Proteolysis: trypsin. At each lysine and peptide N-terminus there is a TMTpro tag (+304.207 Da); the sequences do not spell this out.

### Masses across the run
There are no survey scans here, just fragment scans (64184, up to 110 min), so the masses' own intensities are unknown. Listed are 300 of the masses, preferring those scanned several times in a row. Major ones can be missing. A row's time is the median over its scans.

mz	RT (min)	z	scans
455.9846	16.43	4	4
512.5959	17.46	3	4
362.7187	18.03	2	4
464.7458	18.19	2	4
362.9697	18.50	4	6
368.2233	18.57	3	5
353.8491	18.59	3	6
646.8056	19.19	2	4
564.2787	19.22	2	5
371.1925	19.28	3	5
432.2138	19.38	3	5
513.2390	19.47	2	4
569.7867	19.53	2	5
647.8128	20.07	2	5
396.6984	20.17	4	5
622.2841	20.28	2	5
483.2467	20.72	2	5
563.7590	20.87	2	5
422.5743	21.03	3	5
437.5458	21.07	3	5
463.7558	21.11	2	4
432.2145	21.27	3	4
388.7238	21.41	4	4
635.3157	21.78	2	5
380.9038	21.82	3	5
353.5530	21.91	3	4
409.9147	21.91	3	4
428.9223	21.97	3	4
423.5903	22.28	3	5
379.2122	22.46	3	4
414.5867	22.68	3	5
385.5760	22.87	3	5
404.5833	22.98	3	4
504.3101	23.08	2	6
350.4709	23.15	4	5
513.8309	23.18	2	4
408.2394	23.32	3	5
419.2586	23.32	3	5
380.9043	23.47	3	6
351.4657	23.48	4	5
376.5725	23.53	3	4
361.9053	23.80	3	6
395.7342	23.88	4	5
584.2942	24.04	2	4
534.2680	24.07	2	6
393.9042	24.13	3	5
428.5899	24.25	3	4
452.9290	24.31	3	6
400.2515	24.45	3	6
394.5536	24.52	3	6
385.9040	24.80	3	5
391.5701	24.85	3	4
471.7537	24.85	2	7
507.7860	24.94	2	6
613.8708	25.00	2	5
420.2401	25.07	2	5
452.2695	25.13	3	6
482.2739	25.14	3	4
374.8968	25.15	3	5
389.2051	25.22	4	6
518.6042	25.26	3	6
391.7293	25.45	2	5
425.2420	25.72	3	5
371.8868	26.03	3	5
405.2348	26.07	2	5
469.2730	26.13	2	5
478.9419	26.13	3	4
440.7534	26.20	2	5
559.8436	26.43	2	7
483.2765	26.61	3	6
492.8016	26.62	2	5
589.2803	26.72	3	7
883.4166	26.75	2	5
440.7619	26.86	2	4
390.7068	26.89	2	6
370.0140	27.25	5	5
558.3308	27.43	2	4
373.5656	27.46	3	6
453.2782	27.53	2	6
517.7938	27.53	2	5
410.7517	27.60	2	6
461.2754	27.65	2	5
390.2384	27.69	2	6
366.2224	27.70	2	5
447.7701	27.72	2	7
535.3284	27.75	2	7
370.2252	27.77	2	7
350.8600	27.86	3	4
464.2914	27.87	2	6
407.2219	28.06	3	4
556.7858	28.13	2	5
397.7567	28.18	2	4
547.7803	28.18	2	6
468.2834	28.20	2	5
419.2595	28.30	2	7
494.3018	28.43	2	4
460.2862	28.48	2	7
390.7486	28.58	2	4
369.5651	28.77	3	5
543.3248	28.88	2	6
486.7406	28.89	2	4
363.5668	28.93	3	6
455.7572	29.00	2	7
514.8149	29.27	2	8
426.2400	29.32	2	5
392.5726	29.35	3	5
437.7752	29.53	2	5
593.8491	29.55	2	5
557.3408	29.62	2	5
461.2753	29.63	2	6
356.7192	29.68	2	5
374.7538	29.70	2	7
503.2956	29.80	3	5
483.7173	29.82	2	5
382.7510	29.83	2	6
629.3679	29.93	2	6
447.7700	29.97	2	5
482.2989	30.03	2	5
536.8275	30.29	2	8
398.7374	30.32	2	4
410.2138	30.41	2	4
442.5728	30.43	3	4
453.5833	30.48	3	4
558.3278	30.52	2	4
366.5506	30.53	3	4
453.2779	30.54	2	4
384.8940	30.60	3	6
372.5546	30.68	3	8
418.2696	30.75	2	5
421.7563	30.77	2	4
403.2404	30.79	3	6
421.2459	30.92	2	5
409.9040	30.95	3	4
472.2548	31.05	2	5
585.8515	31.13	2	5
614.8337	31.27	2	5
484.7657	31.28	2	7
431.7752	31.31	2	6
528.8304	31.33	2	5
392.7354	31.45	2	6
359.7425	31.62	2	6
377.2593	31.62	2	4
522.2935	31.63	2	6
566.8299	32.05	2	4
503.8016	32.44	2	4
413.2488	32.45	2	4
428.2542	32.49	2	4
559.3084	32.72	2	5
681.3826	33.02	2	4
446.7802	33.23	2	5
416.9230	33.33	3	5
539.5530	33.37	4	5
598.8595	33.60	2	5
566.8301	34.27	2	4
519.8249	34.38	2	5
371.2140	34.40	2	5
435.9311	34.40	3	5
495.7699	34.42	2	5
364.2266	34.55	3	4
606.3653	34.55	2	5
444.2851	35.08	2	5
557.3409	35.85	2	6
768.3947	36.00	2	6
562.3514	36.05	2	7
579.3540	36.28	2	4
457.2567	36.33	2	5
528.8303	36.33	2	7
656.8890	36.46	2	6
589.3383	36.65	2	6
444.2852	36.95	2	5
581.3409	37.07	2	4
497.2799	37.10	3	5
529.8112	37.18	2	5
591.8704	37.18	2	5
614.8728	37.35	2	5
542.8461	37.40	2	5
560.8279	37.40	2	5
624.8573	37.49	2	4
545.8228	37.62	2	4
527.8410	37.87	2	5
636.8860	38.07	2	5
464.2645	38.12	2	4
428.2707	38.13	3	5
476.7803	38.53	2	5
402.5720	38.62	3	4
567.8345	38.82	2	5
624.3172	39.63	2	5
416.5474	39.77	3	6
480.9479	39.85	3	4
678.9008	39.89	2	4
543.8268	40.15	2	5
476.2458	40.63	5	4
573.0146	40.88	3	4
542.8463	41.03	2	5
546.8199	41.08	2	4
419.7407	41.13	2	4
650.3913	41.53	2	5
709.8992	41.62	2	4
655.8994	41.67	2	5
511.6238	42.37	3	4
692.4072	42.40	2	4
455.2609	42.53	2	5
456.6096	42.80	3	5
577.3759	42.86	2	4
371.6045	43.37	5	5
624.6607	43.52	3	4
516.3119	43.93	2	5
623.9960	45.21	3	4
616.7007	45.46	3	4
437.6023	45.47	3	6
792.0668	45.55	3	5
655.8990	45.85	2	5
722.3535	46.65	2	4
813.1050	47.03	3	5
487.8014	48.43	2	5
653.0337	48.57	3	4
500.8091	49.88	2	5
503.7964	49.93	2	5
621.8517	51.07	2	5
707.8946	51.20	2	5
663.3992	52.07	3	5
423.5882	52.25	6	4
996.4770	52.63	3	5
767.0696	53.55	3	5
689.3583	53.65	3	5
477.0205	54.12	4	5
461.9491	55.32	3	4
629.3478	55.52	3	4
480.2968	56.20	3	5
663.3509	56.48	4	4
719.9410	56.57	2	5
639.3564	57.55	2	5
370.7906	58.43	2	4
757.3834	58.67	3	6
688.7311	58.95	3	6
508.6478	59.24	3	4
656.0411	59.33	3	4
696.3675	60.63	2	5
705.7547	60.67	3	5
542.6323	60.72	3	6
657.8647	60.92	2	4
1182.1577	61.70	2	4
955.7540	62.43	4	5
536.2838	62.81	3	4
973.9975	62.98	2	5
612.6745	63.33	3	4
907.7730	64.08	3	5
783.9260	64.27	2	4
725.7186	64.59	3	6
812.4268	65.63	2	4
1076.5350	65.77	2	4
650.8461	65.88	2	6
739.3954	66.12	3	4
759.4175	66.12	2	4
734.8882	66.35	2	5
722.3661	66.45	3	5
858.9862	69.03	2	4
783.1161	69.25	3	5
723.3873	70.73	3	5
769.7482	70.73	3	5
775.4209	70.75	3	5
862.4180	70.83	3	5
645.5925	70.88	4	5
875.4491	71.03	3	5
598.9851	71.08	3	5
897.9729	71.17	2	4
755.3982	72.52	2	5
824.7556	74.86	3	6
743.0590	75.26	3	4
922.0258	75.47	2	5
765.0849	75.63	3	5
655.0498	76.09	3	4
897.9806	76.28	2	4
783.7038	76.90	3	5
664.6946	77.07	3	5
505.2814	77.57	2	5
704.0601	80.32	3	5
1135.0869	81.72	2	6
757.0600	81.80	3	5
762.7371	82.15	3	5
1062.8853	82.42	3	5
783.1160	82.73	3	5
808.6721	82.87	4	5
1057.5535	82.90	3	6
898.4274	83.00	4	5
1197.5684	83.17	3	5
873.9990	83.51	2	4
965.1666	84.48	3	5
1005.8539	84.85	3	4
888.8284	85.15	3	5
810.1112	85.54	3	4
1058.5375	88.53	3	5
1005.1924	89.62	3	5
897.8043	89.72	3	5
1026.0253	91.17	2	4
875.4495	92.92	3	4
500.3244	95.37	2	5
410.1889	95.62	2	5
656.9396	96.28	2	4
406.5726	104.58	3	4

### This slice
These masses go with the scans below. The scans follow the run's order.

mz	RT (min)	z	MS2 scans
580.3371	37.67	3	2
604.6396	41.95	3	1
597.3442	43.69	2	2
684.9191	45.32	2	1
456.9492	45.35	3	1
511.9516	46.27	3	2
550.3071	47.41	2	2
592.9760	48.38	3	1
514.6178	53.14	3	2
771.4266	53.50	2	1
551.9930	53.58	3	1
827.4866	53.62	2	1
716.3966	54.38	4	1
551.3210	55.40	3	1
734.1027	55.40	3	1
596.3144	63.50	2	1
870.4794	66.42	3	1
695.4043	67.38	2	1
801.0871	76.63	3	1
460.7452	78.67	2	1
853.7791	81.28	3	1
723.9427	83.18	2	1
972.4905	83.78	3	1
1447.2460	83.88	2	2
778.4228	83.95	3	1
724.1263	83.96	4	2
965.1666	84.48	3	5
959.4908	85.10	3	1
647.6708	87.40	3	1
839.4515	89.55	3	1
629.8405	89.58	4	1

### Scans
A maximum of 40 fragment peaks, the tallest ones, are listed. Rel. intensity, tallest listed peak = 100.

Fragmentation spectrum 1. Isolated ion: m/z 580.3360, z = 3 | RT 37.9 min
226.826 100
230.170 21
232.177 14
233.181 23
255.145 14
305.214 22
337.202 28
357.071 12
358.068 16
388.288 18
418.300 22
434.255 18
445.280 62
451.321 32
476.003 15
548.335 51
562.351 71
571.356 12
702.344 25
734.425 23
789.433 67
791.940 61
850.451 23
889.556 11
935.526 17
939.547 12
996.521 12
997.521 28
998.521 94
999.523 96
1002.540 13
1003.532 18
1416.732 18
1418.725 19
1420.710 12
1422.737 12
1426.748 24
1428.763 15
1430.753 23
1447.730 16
Peptide call: EITSDGQKPR
P(correct): 0.90
Matched peaks: 255.145: y2-NH3 | 305.214: whole tag | 434.255: b1 | 445.280: y5++ | 734.425: b8++ | 850.451: b5 | 889.556: y5

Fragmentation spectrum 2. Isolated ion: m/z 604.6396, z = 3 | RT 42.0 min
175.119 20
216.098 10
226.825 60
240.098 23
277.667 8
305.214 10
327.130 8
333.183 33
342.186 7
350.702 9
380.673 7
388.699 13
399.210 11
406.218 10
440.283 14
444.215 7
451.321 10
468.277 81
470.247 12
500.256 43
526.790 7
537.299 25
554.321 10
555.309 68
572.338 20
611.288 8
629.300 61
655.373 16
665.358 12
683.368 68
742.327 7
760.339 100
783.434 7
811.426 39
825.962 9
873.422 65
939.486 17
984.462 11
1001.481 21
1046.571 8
Peptide call: YSQQQLMETSHR
P(correct): 0.99
Matched peaks: 175.119: y1 | 216.098: int(SQ) | 305.214: whole tag | 380.673: y6++ | 399.210: y3 | 440.283: a1 | 468.277: b1 | 500.256: y4 | 537.299: b2-H2O | 555.309: b2 | 611.288: y5-H2O | 629.300: y5 | 655.373: a3 | 665.358: b3-H2O | 683.368: b3 | 742.327: y6-H2O | 760.339: y6 | 783.434: a4 | 811.426: b4 | 873.422: y7 | 939.486: b5 | 984.462: y8-NH3 | 1001.481: y8

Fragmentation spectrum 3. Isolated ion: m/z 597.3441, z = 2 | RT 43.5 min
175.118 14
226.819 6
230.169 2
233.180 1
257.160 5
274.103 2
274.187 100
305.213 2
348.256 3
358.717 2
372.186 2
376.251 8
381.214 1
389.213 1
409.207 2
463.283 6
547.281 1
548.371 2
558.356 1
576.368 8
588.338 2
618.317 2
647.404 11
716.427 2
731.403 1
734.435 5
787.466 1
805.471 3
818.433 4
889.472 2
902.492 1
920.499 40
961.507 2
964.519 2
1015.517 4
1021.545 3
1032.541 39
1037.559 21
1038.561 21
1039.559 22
Peptide call: ASLASADVR
P(correct): 0.99
Matched peaks: 175.118: y1 | 257.160: y2-NH3 | 274.103: int(SAD) | 274.187: y2 | 305.213: whole tag | 348.256: a1 | 372.186: y3-NH3 | 376.251: b1 | 389.213: y3 | 463.283: b2 | 547.281: y5 | 548.371: a3 | 558.356: b3-H2O | 576.368: b3 | 588.338: precursor-H2O++ | 618.317: y6 | 647.404: b4 | 716.427: b5-H2O | 731.403: y7 | 734.435: b5 | 787.466: b6-H2O | 805.471: b6 | 818.433: y8 | 902.492: b7-H2O | 920.499: b7

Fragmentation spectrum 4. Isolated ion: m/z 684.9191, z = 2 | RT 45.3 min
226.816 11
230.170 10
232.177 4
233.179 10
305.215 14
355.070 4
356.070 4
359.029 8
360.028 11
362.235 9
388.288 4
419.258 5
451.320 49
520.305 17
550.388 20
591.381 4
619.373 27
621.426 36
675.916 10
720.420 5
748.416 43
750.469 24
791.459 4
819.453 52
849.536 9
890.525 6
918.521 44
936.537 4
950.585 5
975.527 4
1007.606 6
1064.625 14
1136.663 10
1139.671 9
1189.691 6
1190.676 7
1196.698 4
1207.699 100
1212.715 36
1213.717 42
Peptide call: GGTVEAVK
P(correct): 0.99
Matched peaks: 305.215: whole tag | 362.235: b1 | 419.258: b2 | 451.320: y1 | 520.305: b3 | 550.388: y2 | 591.381: a4 | 619.373: b4 | 621.426: y3 | 675.916: precursor-H2O++ | 720.420: a5 | 748.416: b5 | 750.469: y4 | 791.459: a6 | 819.453: b6 | 849.536: y5 | 890.525: a7 | 918.521: b7 | 950.585: y6 | 1007.606: y7

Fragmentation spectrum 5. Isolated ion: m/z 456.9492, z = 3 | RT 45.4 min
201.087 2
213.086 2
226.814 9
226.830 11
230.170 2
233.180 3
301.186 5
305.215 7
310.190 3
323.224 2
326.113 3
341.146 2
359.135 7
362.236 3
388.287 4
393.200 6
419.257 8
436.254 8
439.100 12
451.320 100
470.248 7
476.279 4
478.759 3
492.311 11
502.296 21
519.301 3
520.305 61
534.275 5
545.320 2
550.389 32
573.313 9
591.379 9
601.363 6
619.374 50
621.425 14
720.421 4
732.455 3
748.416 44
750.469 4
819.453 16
The same neutral mass as scan 4, at another charge and at about the same time. The peaks in common include that scan's b3, b4, b5, b6, y1, y2, y3 and y4.
Peptide call: GGTVEAVK
P(correct): 0.99
Matched peaks: 201.087: int(EA) | 305.215: whole tag | 362.236: b1 | 419.257: b2 | 451.320: y1 | 492.311: a3 | 502.296: b3-H2O | 520.305: b3 | 550.389: y2 | 591.379: a4 | 601.363: b4-H2O | 619.374: b4 | 621.425: y3 | 720.421: a5 | 732.455: y4-H2O | 748.416: b5 | 750.469: y4 | 819.453: b6

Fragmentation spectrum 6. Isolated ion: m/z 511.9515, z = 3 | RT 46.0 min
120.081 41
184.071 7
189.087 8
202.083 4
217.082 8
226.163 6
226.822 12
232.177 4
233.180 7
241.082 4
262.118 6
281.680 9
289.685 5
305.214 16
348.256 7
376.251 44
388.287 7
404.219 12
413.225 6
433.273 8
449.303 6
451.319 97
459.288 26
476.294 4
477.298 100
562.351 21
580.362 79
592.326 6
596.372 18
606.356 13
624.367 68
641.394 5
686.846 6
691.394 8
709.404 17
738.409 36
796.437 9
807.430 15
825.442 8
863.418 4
Peptide call: ATFNSEEK
P(correct): 0.99
Matched peaks: 120.081: immonium F | 184.071: int(NS-H2O) | 189.087: int(SE-CO) | 202.083: int(NS) | 217.082: int(SE) | 226.163: y1++ | 262.118: int(FN) | 281.680: y2-H2O++ | 305.214: whole tag | 348.256: a1 | 376.251: b1 | 449.303: a2 | 451.319: y1 | 459.288: b2-H2O | 477.298: b2 | 562.351: y2-H2O | 580.362: y2 | 596.372: a3 | 606.356: b3-H2O | 624.367: b3 | 691.394: y3-H2O | 709.404: y3 | 738.409: b4 | 796.437: y4 | 807.430: b5-H2O | 825.442: b5

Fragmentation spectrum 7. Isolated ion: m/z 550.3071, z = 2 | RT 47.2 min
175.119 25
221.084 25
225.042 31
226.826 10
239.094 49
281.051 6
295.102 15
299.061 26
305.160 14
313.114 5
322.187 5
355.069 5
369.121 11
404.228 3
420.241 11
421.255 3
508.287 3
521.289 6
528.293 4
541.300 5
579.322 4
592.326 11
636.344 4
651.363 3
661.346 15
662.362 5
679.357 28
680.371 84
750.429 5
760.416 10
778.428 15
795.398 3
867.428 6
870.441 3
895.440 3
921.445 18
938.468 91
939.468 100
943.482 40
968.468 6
Peptide call: DTASVFR
P(correct): 0.99
Matched peaks: 175.119: y1 | 305.160: y2-NH3 | 322.187: y2 | 404.228: y3-NH3 | 420.241: b1 | 421.255: y3 | 508.287: y4 | 521.289: b2 | 541.300: precursor-H2O++ | 579.322: y5 | 592.326: b3 | 651.363: a4 | 661.346: b4-H2O | 662.362: y6-H2O | 679.357: b4 | 680.371: y6 | 750.429: a5 | 760.416: b5-H2O | 778.428: b5

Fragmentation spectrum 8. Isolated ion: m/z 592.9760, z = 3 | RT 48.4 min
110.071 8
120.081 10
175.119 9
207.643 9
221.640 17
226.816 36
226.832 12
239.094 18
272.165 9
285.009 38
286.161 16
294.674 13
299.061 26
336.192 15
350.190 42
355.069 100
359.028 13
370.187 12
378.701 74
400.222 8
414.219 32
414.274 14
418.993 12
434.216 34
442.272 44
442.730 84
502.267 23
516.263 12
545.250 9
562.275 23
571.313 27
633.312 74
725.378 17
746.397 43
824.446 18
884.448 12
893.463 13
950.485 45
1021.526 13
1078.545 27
Peptide call: HEQGAGFIAQGMAR
P(correct): 0.99
Matched peaks: 110.071: immonium H | 120.081: immonium F | 175.119: y1 | 221.640: b1++ | 286.161: b2++ | 350.190: b3++ | 370.187: b4-NH3++ | 378.701: b4++ | 414.219: b5++ | 414.274: a1 | 434.216: y4 | 442.272: b1 | 442.730: b6++ | 516.263: b7++ | 545.250: y5-NH3 | 562.275: y5 | 571.313: b2 | 633.312: y6 | 746.397: y7 | 884.448: b6 | 893.463: y8 | 950.485: y9 | 1021.526: y10 | 1078.545: y11

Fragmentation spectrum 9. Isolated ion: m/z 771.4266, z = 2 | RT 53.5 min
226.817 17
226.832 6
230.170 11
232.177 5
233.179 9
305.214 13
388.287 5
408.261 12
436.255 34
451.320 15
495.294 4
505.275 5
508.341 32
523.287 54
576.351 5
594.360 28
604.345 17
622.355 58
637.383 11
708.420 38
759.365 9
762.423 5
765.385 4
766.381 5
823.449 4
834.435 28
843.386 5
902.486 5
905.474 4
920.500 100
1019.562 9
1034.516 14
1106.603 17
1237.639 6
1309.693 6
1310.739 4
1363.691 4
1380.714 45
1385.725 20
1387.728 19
Peptide call: MSVPDAEGK
P(correct): 0.99
Matched peaks: 305.214: whole tag | 408.261: a1 | 436.255: b1 | 451.320: y1 | 495.294: a2 | 505.275: b2-H2O | 508.341: y2 | 523.287: b2 | 594.360: a3 | 604.345: b3-H2O | 622.355: b3 | 637.383: y3 | 708.420: y4 | 762.423: precursor-H2O++ | 823.449: y5 | 834.435: b5 | 902.486: y6-H2O | 905.474: b6 | 920.500: y6 | 1019.562: y7 | 1034.516: b7 | 1106.603: y8

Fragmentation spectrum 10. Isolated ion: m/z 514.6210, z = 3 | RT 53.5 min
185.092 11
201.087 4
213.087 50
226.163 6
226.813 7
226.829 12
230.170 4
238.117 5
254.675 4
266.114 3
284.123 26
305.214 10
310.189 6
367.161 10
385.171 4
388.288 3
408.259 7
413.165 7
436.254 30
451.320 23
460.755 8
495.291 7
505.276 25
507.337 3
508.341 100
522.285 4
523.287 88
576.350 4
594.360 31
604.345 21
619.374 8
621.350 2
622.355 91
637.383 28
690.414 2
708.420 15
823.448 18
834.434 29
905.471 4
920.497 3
Same neutral mass as scan 9, at another charge and at about the same time. The peaks in common include that scan's b5, b6, y1, y2, y3, y4, y5 and y6.
Peptide call: MSVPDAEGK
P(correct): 0.99
Matched peaks: 185.092: int(PD-CO) | 201.087: int(AE) | 213.087: int(PD) | 226.163: y1++ | 254.675: y2++ | 284.123: int(PDA) | 305.214: whole tag | 310.189: y3-H2O++ | 408.259: a1 | 413.165: int(PDAE) | 436.254: b1 | 451.320: y1 | 460.755: y6++ | 495.291: a2 | 505.276: b2-H2O | 508.341: y2 | 523.287: b2 | 594.360: a3 | 604.345: b3-H2O | 619.374: y3-H2O | 622.355: b3 | 637.383: y3 | 690.414: y4-H2O | 708.420: y4 | 823.448: y5 | 834.434: b5 | 905.471: b6 | 920.497: y6

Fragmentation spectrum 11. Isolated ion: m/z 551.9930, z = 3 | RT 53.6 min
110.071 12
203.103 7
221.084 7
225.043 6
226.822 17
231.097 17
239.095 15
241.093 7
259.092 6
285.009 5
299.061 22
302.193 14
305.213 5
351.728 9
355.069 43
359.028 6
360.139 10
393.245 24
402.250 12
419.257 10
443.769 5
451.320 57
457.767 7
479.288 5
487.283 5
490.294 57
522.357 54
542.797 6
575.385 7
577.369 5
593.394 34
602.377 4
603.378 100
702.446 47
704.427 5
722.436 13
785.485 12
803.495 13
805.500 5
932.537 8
Peptide call: NALVTEEAAK
P(correct): 0.99
Matched peaks: 203.103: int(TE-CO) | 231.097: int(TE) | 259.092: int(EE) | 305.213: whole tag | 360.139: int(TEE) | 419.257: b1 | 451.320: y1 | 490.294: b2 | 522.357: y2 | 575.385: a3 | 593.394: y3 | 603.378: b3 | 702.446: b4 | 704.427: y4-H2O | 722.436: y4 | 785.485: b5-H2O | 803.495: b5 | 932.537: b6

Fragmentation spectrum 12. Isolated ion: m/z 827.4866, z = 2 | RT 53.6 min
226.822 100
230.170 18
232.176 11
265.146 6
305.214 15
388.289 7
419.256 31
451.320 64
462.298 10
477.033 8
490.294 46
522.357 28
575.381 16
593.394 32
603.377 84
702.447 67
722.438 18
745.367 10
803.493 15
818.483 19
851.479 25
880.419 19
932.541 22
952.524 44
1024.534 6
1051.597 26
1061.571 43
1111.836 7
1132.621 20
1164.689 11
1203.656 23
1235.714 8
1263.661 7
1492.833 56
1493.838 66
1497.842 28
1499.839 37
Same neutral mass as scan 11, at another charge and at about the same time. Recurring here: scan 11's b3, b4, b5, b6, y1, y2, y3 and y4.
Peptide call: NALVTEEAAK
P(correct): 0.99
Matched peaks: 305.214: whole tag | 419.256: b1 | 451.320: y1 | 462.298: a2 | 490.294: b2 | 522.357: y2 | 575.381: a3 | 593.394: y3 | 603.377: b3 | 702.447: b4 | 722.438: y4 | 803.493: b5 | 818.483: precursor-H2O++ | 851.479: y5 | 932.541: b6 | 952.524: y6 | 1051.597: y7 | 1061.571: b7 | 1132.621: b8 | 1164.689: y8 | 1203.656: b9 | 1235.714: y9

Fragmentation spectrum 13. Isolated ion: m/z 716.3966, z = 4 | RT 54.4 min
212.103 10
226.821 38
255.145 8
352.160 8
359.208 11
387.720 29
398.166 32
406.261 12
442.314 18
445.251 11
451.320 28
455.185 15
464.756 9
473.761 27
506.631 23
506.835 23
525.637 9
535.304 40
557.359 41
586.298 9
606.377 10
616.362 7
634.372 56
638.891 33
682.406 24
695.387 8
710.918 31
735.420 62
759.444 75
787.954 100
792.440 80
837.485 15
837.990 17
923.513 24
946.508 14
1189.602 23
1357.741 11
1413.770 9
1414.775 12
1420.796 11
Peptide call: TEVTGPGAGDVGPGSYTEKK
P(correct): 0.99
Matched peaks: 212.103: int(GPG) | 398.166: int(PGAGD) | 406.261: b1 | 442.314: y2++ | 451.320: y1 | 506.631: y8+++ | 506.835: y3++ | 525.637: y9+++ | 535.304: b2 | 557.359: y4++ | 606.377: a3 | 616.362: b3-H2O | 634.372: b3 | 638.891: y5++ | 682.406: y6++ | 710.918: y7++ | 735.420: b4 | 759.444: y8++ | 787.954: y9++ | 792.440: b5 | 837.485: y10++ | 837.990: y10++ isotope | 923.513: y12++ | 946.508: b7 | 1189.602: b10

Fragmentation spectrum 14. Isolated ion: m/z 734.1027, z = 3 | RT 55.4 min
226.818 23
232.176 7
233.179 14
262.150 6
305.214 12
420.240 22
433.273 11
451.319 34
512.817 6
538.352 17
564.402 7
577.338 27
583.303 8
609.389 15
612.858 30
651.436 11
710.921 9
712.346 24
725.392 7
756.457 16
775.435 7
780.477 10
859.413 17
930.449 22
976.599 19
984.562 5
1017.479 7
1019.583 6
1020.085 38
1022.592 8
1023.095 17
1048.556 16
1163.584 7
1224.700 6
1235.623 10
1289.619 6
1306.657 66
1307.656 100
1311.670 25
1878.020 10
Peptide call: SEKAEAPVESLK
P(correct): 0.99
Matched peaks: 305.214: whole tag | 451.319: y1 | 512.817: b4++ | 564.402: y2 | 577.338: b5++ | 612.858: b6++ | 651.436: y3 | 710.921: b8++ | 775.435: b9++ | 780.477: y4 | 976.599: y6 | 1224.700: b6
Probable co-eluting peptide: DYEFASK (2+, m/z 734.40): 538.352: y2 | 583.303: b2 | 609.389: y3 | 712.346: b3 | 756.457: y4 | 859.413: b4 | 930.449: b5 | 1017.479: b6 | 1048.556: y6

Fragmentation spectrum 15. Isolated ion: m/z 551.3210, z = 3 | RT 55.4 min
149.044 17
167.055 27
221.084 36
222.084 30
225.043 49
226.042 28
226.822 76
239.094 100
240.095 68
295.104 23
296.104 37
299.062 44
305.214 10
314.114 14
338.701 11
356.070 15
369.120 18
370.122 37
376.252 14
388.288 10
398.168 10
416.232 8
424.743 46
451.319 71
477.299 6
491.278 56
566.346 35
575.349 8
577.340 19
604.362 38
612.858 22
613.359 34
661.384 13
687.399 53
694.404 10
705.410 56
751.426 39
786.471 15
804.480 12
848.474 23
Peptide call: ADITVPGQDK
P(correct): 0.99
Matched peaks: 305.214: whole tag | 338.701: y3-H2O++ | 376.252: b1 | 398.168: int(PGQD) | 416.232: y5-NH3++ | 424.743: y5++ | 451.319: y1 | 491.278: b2 | 566.346: y2 | 604.362: b3 | 687.399: b4-H2O | 694.404: y3 | 705.410: b4 | 751.426: y4 | 786.471: b5-H2O | 804.480: b5 | 848.474: y5

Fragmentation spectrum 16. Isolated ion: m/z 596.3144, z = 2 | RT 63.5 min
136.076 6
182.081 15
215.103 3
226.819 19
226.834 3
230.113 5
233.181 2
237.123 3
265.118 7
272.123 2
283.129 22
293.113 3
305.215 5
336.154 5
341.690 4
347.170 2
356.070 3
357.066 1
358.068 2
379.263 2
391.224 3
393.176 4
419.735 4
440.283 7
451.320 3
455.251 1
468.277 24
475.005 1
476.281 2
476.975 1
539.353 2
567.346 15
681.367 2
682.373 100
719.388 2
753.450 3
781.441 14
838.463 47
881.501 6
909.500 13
Peptide call: YVDVGATY
P(correct): 0.99
Matched peaks: 136.076: immonium Y | 182.081: y1 | 215.103: int(VD) | 230.113: int(GAT) | 265.118: y2-H2O | 272.123: int(DVG) | 283.129: y2 | 305.215: whole tag | 336.154: y3-H2O | 393.176: y4-H2O | 440.283: a1 | 468.277: b1 | 539.353: a2 | 567.346: b2 | 682.373: b3 | 753.450: a4 | 781.441: b4 | 838.463: b5 | 881.501: a6 | 909.500: b6

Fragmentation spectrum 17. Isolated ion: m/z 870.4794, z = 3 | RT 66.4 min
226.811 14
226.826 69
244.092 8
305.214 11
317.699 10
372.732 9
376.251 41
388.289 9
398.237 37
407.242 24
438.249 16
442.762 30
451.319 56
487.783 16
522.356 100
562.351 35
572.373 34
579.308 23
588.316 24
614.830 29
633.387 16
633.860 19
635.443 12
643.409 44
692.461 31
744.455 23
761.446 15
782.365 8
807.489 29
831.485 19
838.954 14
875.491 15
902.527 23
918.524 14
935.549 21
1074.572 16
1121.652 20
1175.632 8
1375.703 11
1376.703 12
Peptide call: APVATSAGDTAEISVQDGIAK
P(correct): 0.99
Matched peaks: 244.092: int(QD) | 305.214: whole tag | 376.251: b1 | 451.319: y1 | 522.356: y2 | 572.373: b3 | 635.443: y3 | 643.409: b4 | 692.461: y4 | 744.455: b5 | 807.489: y5 | 831.485: b6 | 902.527: b7 | 918.524: y6-NH3 | 935.549: y6 | 1074.572: b9 | 1121.652: y8 | 1175.632: b10 | 1375.703: b12 | 1376.703: b12 isotope

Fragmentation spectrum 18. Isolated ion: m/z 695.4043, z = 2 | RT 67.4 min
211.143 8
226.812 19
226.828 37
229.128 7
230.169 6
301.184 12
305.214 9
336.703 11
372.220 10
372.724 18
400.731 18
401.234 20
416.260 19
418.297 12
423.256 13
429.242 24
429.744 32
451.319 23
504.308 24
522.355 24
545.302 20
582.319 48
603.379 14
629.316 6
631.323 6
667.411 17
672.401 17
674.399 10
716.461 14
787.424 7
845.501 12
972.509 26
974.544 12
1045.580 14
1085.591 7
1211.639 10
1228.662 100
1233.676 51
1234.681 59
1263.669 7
Peptide call: LGQIEEAVAR
P(correct): 0.99
Matched peaks: 229.128: y2-NH3 | 305.214: whole tag | 416.260: y4 | 418.297: b1 | 545.302: y5 | 603.379: b3 | 716.461: b4 | 787.424: y7 | 845.501: b5 | 972.509: y9 | 974.544: b6 | 1045.580: b7

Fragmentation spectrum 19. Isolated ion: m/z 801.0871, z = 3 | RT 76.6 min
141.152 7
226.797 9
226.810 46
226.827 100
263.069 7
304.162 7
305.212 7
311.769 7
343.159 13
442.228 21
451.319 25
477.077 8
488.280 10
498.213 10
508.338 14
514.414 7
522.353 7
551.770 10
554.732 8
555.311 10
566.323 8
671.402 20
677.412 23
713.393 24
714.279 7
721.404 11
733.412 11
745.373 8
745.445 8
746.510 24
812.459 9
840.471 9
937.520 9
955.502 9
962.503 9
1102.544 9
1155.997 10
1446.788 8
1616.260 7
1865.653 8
Peptide call: TISAYDM[Oxidation]VVSDDIYGK
P(correct): 0.90
Matched peaks: 305.212: whole tag | 451.319: y1 | 508.338: y2 | 671.402: y3 | 677.412: b4 | 840.471: b5 | 955.502: b6 | 1102.544: b7

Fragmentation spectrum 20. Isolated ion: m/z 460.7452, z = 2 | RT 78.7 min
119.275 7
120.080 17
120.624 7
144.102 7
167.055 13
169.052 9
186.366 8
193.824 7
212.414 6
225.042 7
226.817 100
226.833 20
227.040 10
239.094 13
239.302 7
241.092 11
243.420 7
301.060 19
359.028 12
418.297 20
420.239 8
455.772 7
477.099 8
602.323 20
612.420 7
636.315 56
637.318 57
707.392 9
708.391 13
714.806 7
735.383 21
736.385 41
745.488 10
Peptide call: unidentified

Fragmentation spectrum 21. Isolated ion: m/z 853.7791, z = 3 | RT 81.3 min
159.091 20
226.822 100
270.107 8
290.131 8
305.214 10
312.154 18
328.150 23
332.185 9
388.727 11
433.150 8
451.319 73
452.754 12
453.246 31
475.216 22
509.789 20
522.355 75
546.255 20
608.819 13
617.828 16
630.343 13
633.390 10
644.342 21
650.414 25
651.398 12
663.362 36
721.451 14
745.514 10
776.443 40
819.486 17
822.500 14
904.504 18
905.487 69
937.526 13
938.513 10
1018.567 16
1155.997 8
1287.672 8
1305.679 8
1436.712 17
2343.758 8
Peptide call: TEQLQ[Deamidated]LDTAMWDTAQAK
P(correct): 0.98
Matched peaks: 159.091: immonium W | 305.214: whole tag | 433.150: int(MWD) | 451.319: y1 | 522.355: y2 | 633.390: y3-NH3 | 650.414: y3 | 663.362: b3 | 721.451: y4 | 776.443: b4 | 822.500: y5 | 905.487: b5 | 937.526: y6 | 1018.567: b6 | 1287.672: b9-H2O | 1305.679: b9 | 1436.712: b10

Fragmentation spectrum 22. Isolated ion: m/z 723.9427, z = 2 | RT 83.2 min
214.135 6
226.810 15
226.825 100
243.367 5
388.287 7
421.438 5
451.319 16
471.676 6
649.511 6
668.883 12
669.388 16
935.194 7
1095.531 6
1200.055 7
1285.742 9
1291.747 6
Peptide call: unknown

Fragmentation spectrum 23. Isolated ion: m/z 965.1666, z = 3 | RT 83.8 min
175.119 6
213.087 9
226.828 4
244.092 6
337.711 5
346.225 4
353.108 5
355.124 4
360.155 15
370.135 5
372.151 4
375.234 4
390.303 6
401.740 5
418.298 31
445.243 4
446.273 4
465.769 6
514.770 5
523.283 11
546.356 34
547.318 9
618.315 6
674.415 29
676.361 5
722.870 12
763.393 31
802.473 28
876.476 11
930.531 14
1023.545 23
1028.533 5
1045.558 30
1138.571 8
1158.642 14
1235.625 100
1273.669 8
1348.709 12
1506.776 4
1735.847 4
Peptide call: IQQQQDIDNGTLPDFISETASIR
P(correct): 0.99
Matched peaks: 175.119: y1 | 213.087: int(PD) | 244.092: int(QD) | 360.155: int(PDF) | 372.151: int(QQD) | 375.234: y3 | 390.303: a1 | 418.298: b1 | 446.273: y4 | 546.356: b2 | 547.318: y5 | 618.315: y11++ | 674.415: b3 | 676.361: y6 | 763.393: y7 | 802.473: b4 | 876.476: y8 | 930.531: b5 | 1023.545: y9 | 1028.533: b6-NH3 | 1045.558: b6 | 1138.571: y10 | 1158.642: b7 | 1235.625: y11 | 1273.669: b8 | 1348.709: y12 | 1506.776: y14 | 1735.847: y16

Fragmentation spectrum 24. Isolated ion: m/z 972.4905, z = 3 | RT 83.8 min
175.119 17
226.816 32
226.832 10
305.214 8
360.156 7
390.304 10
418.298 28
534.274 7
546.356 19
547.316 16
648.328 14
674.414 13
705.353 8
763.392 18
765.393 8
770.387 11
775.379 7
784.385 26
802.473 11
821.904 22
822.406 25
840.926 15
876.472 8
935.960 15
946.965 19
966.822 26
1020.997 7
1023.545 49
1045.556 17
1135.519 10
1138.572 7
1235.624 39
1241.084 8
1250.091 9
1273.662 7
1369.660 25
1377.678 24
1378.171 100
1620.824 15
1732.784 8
Compared with scan 23, the neutral mass is about 21.97 Da heavier. Recurring here: that scan's b6, y1, y5, y7, y8, y9, y10 and y11.
Peptide call: IQQQQDIDNGTLPDFISETASIR + a sodium ion in place of a proton (+21.982 Da) (site open)
P(correct): 0.90
Matched peaks: 175.119: y1 | 305.214: whole tag | 360.156: int(PDF) | 390.304: a1 | 418.298: b1 | 546.356: b2 | 547.316: y5 | 674.414: b3 | 763.392: y7 | 802.473: b4 | 876.472: y8 | 935.960: y17++ | 966.822: precursor-NH3+++ | 1023.545: y9 | 1045.556: b6 | 1138.572: y10 | 1235.624: y11 | 1241.084: y22-NH3++ | 1620.824: y15

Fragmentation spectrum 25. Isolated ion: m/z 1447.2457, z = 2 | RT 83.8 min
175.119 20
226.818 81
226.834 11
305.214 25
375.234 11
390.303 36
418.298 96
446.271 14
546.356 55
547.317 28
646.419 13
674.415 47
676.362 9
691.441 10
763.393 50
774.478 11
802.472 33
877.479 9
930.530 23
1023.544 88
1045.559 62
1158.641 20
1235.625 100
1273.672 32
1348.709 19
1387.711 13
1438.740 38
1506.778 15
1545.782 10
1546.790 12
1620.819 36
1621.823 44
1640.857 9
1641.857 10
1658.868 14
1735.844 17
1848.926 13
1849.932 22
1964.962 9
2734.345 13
Same neutral mass as scan 23, in a different charge state and at about the same time. Recurring here: that scan's y5, y6, y7, y9, y11, y12, y14 and y16.
Peptide call: IQQQQDIDNGTLPDFISETASIR
P(correct): 0.99
Matched peaks: 175.119: y1 | 305.214: whole tag | 375.234: y3 | 390.303: a1 | 418.298: b1 | 446.271: y4 | 546.356: b2 | 547.317: y5 | 646.419: a3 | 674.415: b3 | 676.362: y6 | 763.393: y7 | 774.478: a4 | 802.472: b4 | 930.530: b5 | 1023.544: y9 | 1045.559: b6 | 1158.641: b7 | 1235.625: y11 | 1273.672: b8 | 1348.709: y12 | 1387.711: b9 | 1438.740: precursor-NH3++ | 1506.778: y14 | 1545.782: b11 | 1546.790: b11 isotope | 1620.819: y15 | 1621.823: y15 isotope | 1640.857: b12-H2O | 1641.857: b12-H2O isotope | 1658.868: b12 | 1735.844: y16 | 1848.926: y17 | 1849.932: y17 isotope

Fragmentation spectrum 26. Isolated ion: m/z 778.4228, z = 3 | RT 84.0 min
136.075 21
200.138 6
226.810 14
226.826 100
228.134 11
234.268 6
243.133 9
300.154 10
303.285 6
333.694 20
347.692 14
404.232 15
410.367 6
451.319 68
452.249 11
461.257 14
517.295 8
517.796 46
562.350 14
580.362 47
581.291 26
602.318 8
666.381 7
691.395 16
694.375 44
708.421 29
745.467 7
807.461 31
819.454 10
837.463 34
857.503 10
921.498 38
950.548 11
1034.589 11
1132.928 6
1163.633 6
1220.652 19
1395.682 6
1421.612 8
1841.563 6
Peptide call: M[Oxidation]EIINLEGYIEQEK
P(correct): 0.99
Matched peaks: 136.075: immonium Y | 200.138: int(IN-CO) | 228.134: int(IN) | 243.133: int(EI) | 300.154: int(LEG) | 451.319: y1 | 452.249: b1 | 517.295: b2-CH4SO | 562.350: y2-H2O | 580.362: y2 | 581.291: b2 | 666.381: a3 | 691.395: y3-NH3 | 694.375: b3 | 708.421: y3 | 807.461: b4 | 819.454: y4-H2O | 837.463: y4 | 857.503: b5-CH4SO | 921.498: b5 | 950.548: y5 | 1034.589: b6 | 1163.633: b7 | 1220.652: b8

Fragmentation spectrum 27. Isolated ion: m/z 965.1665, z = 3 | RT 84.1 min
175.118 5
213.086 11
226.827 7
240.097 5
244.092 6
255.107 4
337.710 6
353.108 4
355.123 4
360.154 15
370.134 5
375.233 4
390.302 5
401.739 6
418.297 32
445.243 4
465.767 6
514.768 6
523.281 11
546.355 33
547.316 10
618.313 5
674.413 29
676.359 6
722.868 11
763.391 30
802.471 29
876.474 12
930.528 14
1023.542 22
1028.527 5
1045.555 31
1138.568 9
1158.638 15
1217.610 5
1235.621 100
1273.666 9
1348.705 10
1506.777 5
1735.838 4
Same precursor as scan 23 and at about the same time. Recurring here: that scan's y8, y9, y10, y11, y11++, y12, y14 and y16.
Peptide call: IQQQQDIDNGTLPDFISETASIR
P(correct): 0.99
Matched peaks: 175.118: y1 | 213.086: int(PD) | 244.092: int(QD) | 360.154: int(PDF) | 375.233: y3 | 390.302: a1 | 418.297: b1 | 546.355: b2 | 547.316: y5 | 618.313: y11++ | 674.413: b3 | 676.359: y6 | 763.391: y7 | 802.471: b4 | 876.474: y8 | 930.528: b5 | 1023.542: y9 | 1028.527: b6-NH3 | 1045.555: b6 | 1138.568: y10 | 1158.638: b7 | 1217.610: y11-H2O | 1235.621: y11 | 1273.666: b8 | 1348.705: y12 | 1506.777: y14 | 1735.838: y16

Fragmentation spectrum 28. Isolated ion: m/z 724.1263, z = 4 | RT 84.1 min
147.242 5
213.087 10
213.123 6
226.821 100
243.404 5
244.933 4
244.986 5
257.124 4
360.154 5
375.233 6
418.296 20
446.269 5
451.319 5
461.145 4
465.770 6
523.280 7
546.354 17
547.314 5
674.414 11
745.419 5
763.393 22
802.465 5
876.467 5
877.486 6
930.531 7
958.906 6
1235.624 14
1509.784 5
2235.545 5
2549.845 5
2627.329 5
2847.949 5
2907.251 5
Same neutral mass as scan 25, in a different charge state and at about the same time. The peaks in common include that scan's b3, b4, b5, y3, y4, y5, y7 and y11.
Peptide call: IQQQQDIDNGTLPDFISETASIR
P(correct): 0.99
Matched peaks: 360.154: int(PDF) | 375.233: y3 | 418.296: b1 | 446.269: y4 | 546.354: b2 | 547.314: y5 | 674.414: b3 | 763.393: y7 | 802.465: b4 | 876.467: y8 | 930.531: b5 | 1235.624: y11

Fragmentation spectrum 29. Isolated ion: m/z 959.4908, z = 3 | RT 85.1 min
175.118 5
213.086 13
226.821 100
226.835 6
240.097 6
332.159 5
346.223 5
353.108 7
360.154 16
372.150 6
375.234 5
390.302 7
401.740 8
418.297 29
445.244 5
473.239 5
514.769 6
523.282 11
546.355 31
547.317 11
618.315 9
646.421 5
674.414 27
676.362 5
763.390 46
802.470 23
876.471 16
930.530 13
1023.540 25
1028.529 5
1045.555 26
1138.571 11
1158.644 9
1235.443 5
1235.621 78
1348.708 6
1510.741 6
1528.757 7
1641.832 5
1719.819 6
Relative to scan 28, this peptide measures about 17.03 Da lighter. Recurring here: scan 28's b3, b4, b5, y3, y5, y7, y8 and y11.
Peptide call: IQQQQDIDN[Ammonia-loss]GTLPDFISETASIR
P(correct): 0.70
Also possible: other 0.30
Matched peaks: 175.118: y1 | 213.086: int(PD) | 360.154: int(PDF) | 372.150: int(QQD) | 375.234: y3 | 390.302: a1 | 418.297: b1 | 473.239: int(LPDF) | 546.355: b2 | 547.317: y5 | 618.315: y11++ | 646.421: a3 | 674.414: b3 | 676.362: y6 | 763.390: y7 | 802.470: b4 | 876.471: y8 | 930.530: b5 | 1023.540: y9 | 1028.529: b6-NH3 | 1045.555: b6 | 1138.571: y10 | 1158.644: b7 | 1235.621: y11 | 1348.708: y12 | 1510.741: b11-H2O | 1528.757: b11 | 1641.832: b12

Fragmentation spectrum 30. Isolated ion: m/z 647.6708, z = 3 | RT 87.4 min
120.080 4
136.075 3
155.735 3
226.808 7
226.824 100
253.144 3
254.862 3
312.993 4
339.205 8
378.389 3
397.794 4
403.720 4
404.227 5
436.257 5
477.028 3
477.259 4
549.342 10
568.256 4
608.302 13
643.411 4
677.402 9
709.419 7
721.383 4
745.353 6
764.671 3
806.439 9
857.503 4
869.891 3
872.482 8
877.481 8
Peptide call: GDMLSM[Oxidation]EDVLEILR
P(correct): 0.90
Matched peaks: 477.259: b2 | 608.302: b3 | 643.411: y5 | 721.383: b4 | 857.503: y7

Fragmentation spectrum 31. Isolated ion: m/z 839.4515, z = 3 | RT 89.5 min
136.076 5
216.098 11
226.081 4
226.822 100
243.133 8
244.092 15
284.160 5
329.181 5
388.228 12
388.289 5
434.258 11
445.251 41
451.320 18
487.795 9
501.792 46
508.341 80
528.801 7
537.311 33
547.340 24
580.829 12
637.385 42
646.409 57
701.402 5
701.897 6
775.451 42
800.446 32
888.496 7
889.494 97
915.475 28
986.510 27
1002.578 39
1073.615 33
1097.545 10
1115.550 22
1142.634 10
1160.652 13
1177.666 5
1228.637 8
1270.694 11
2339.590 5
Peptide call: ELVENLASQIEADYEGK
P(correct): 0.99
Matched peaks: 136.076: immonium Y | 216.098: int(SQ) | 226.081: int(EN-H2O) | 243.133: int(IE) | 244.092: int(EN) | 329.181: int(SQI) | 434.258: b1 | 451.320: y1 | 508.341: y2 | 547.340: b2 | 637.385: y3 | 646.409: b3 | 775.451: b4 | 800.446: y4 | 889.494: b5 | 915.475: y5 | 986.510: y6 | 1002.578: b6 | 1073.615: b7 | 1097.545: y7-H2O | 1115.550: y7 | 1142.634: b8-H2O | 1160.652: b8 | 1228.637: y8 | 1270.694: b9-H2O

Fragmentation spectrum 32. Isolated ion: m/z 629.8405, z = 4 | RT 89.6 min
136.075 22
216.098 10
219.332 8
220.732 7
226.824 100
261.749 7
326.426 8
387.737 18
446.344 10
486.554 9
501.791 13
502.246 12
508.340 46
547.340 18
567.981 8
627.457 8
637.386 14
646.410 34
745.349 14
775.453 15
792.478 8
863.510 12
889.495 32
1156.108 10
Same neutral mass as scan 31, at another charge and at about the same time. Shared peaks include that scan's b2, b3, b4, b5, y2 and y3.
Peptide call: ELVENLASQIEADYEGK
P(correct): 0.90
Matched peaks: 136.075: immonium Y | 216.098: int(SQ) | 508.340: y2 | 547.340: b2 | 637.386: y3 | 646.410: b3 | 775.453: b4 | 889.495: b5

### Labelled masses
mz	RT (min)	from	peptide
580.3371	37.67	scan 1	EITSDGQKPR
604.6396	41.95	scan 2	YSQQQLMETSHR
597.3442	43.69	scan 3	ASLASADVR
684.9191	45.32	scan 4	GGTVEAVK
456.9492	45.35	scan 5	GGTVEAVK
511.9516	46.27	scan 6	ATFNSEEK
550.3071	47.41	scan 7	DTASVFR
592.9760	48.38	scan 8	HEQGAGFIAQGMAR
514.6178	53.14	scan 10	MSVPDAEGK
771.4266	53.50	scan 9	MSVPDAEGK
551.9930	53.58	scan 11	NALVTEEAAK
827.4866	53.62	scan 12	NALVTEEAAK
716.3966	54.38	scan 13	TEVTGPGAGDVGPGSYTEKK
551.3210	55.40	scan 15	ADITVPGQDK
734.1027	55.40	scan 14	SEKAEAPVESLK
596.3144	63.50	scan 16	YVDVGATY
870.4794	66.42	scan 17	APVATSAGDTAEISVQDGIAK
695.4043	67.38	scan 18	LGQIEEAVAR
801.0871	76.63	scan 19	TISAYDM[Oxidation]VVSDDIYGK
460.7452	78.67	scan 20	unknown
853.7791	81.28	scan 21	TEQLQ[Deamidated]LDTAMWDTAQAK
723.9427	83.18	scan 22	unknown
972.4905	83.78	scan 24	IQQQQDIDNGTLPDFISETASIR and a sodium ion in place of a proton (+21.982 Da), position not fixed by the fragments
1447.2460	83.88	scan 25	IQQQQDIDNGTLPDFISETASIR
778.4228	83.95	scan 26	M[Oxidation]EIINLEGYIEQEK
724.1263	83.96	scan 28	IQQQQDIDNGTLPDFISETASIR
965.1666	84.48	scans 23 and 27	IQQQQDIDNGTLPDFISETASIR
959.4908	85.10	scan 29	IQQQQDIDN[Ammonia-loss]GTLPDFISETASIR (uncertain)
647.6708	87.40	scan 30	GDMLSM[Oxidation]EDVLEILR
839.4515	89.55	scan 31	ELVENLASQIEADYEGK
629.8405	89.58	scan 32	ELVENLASQIEADYEGK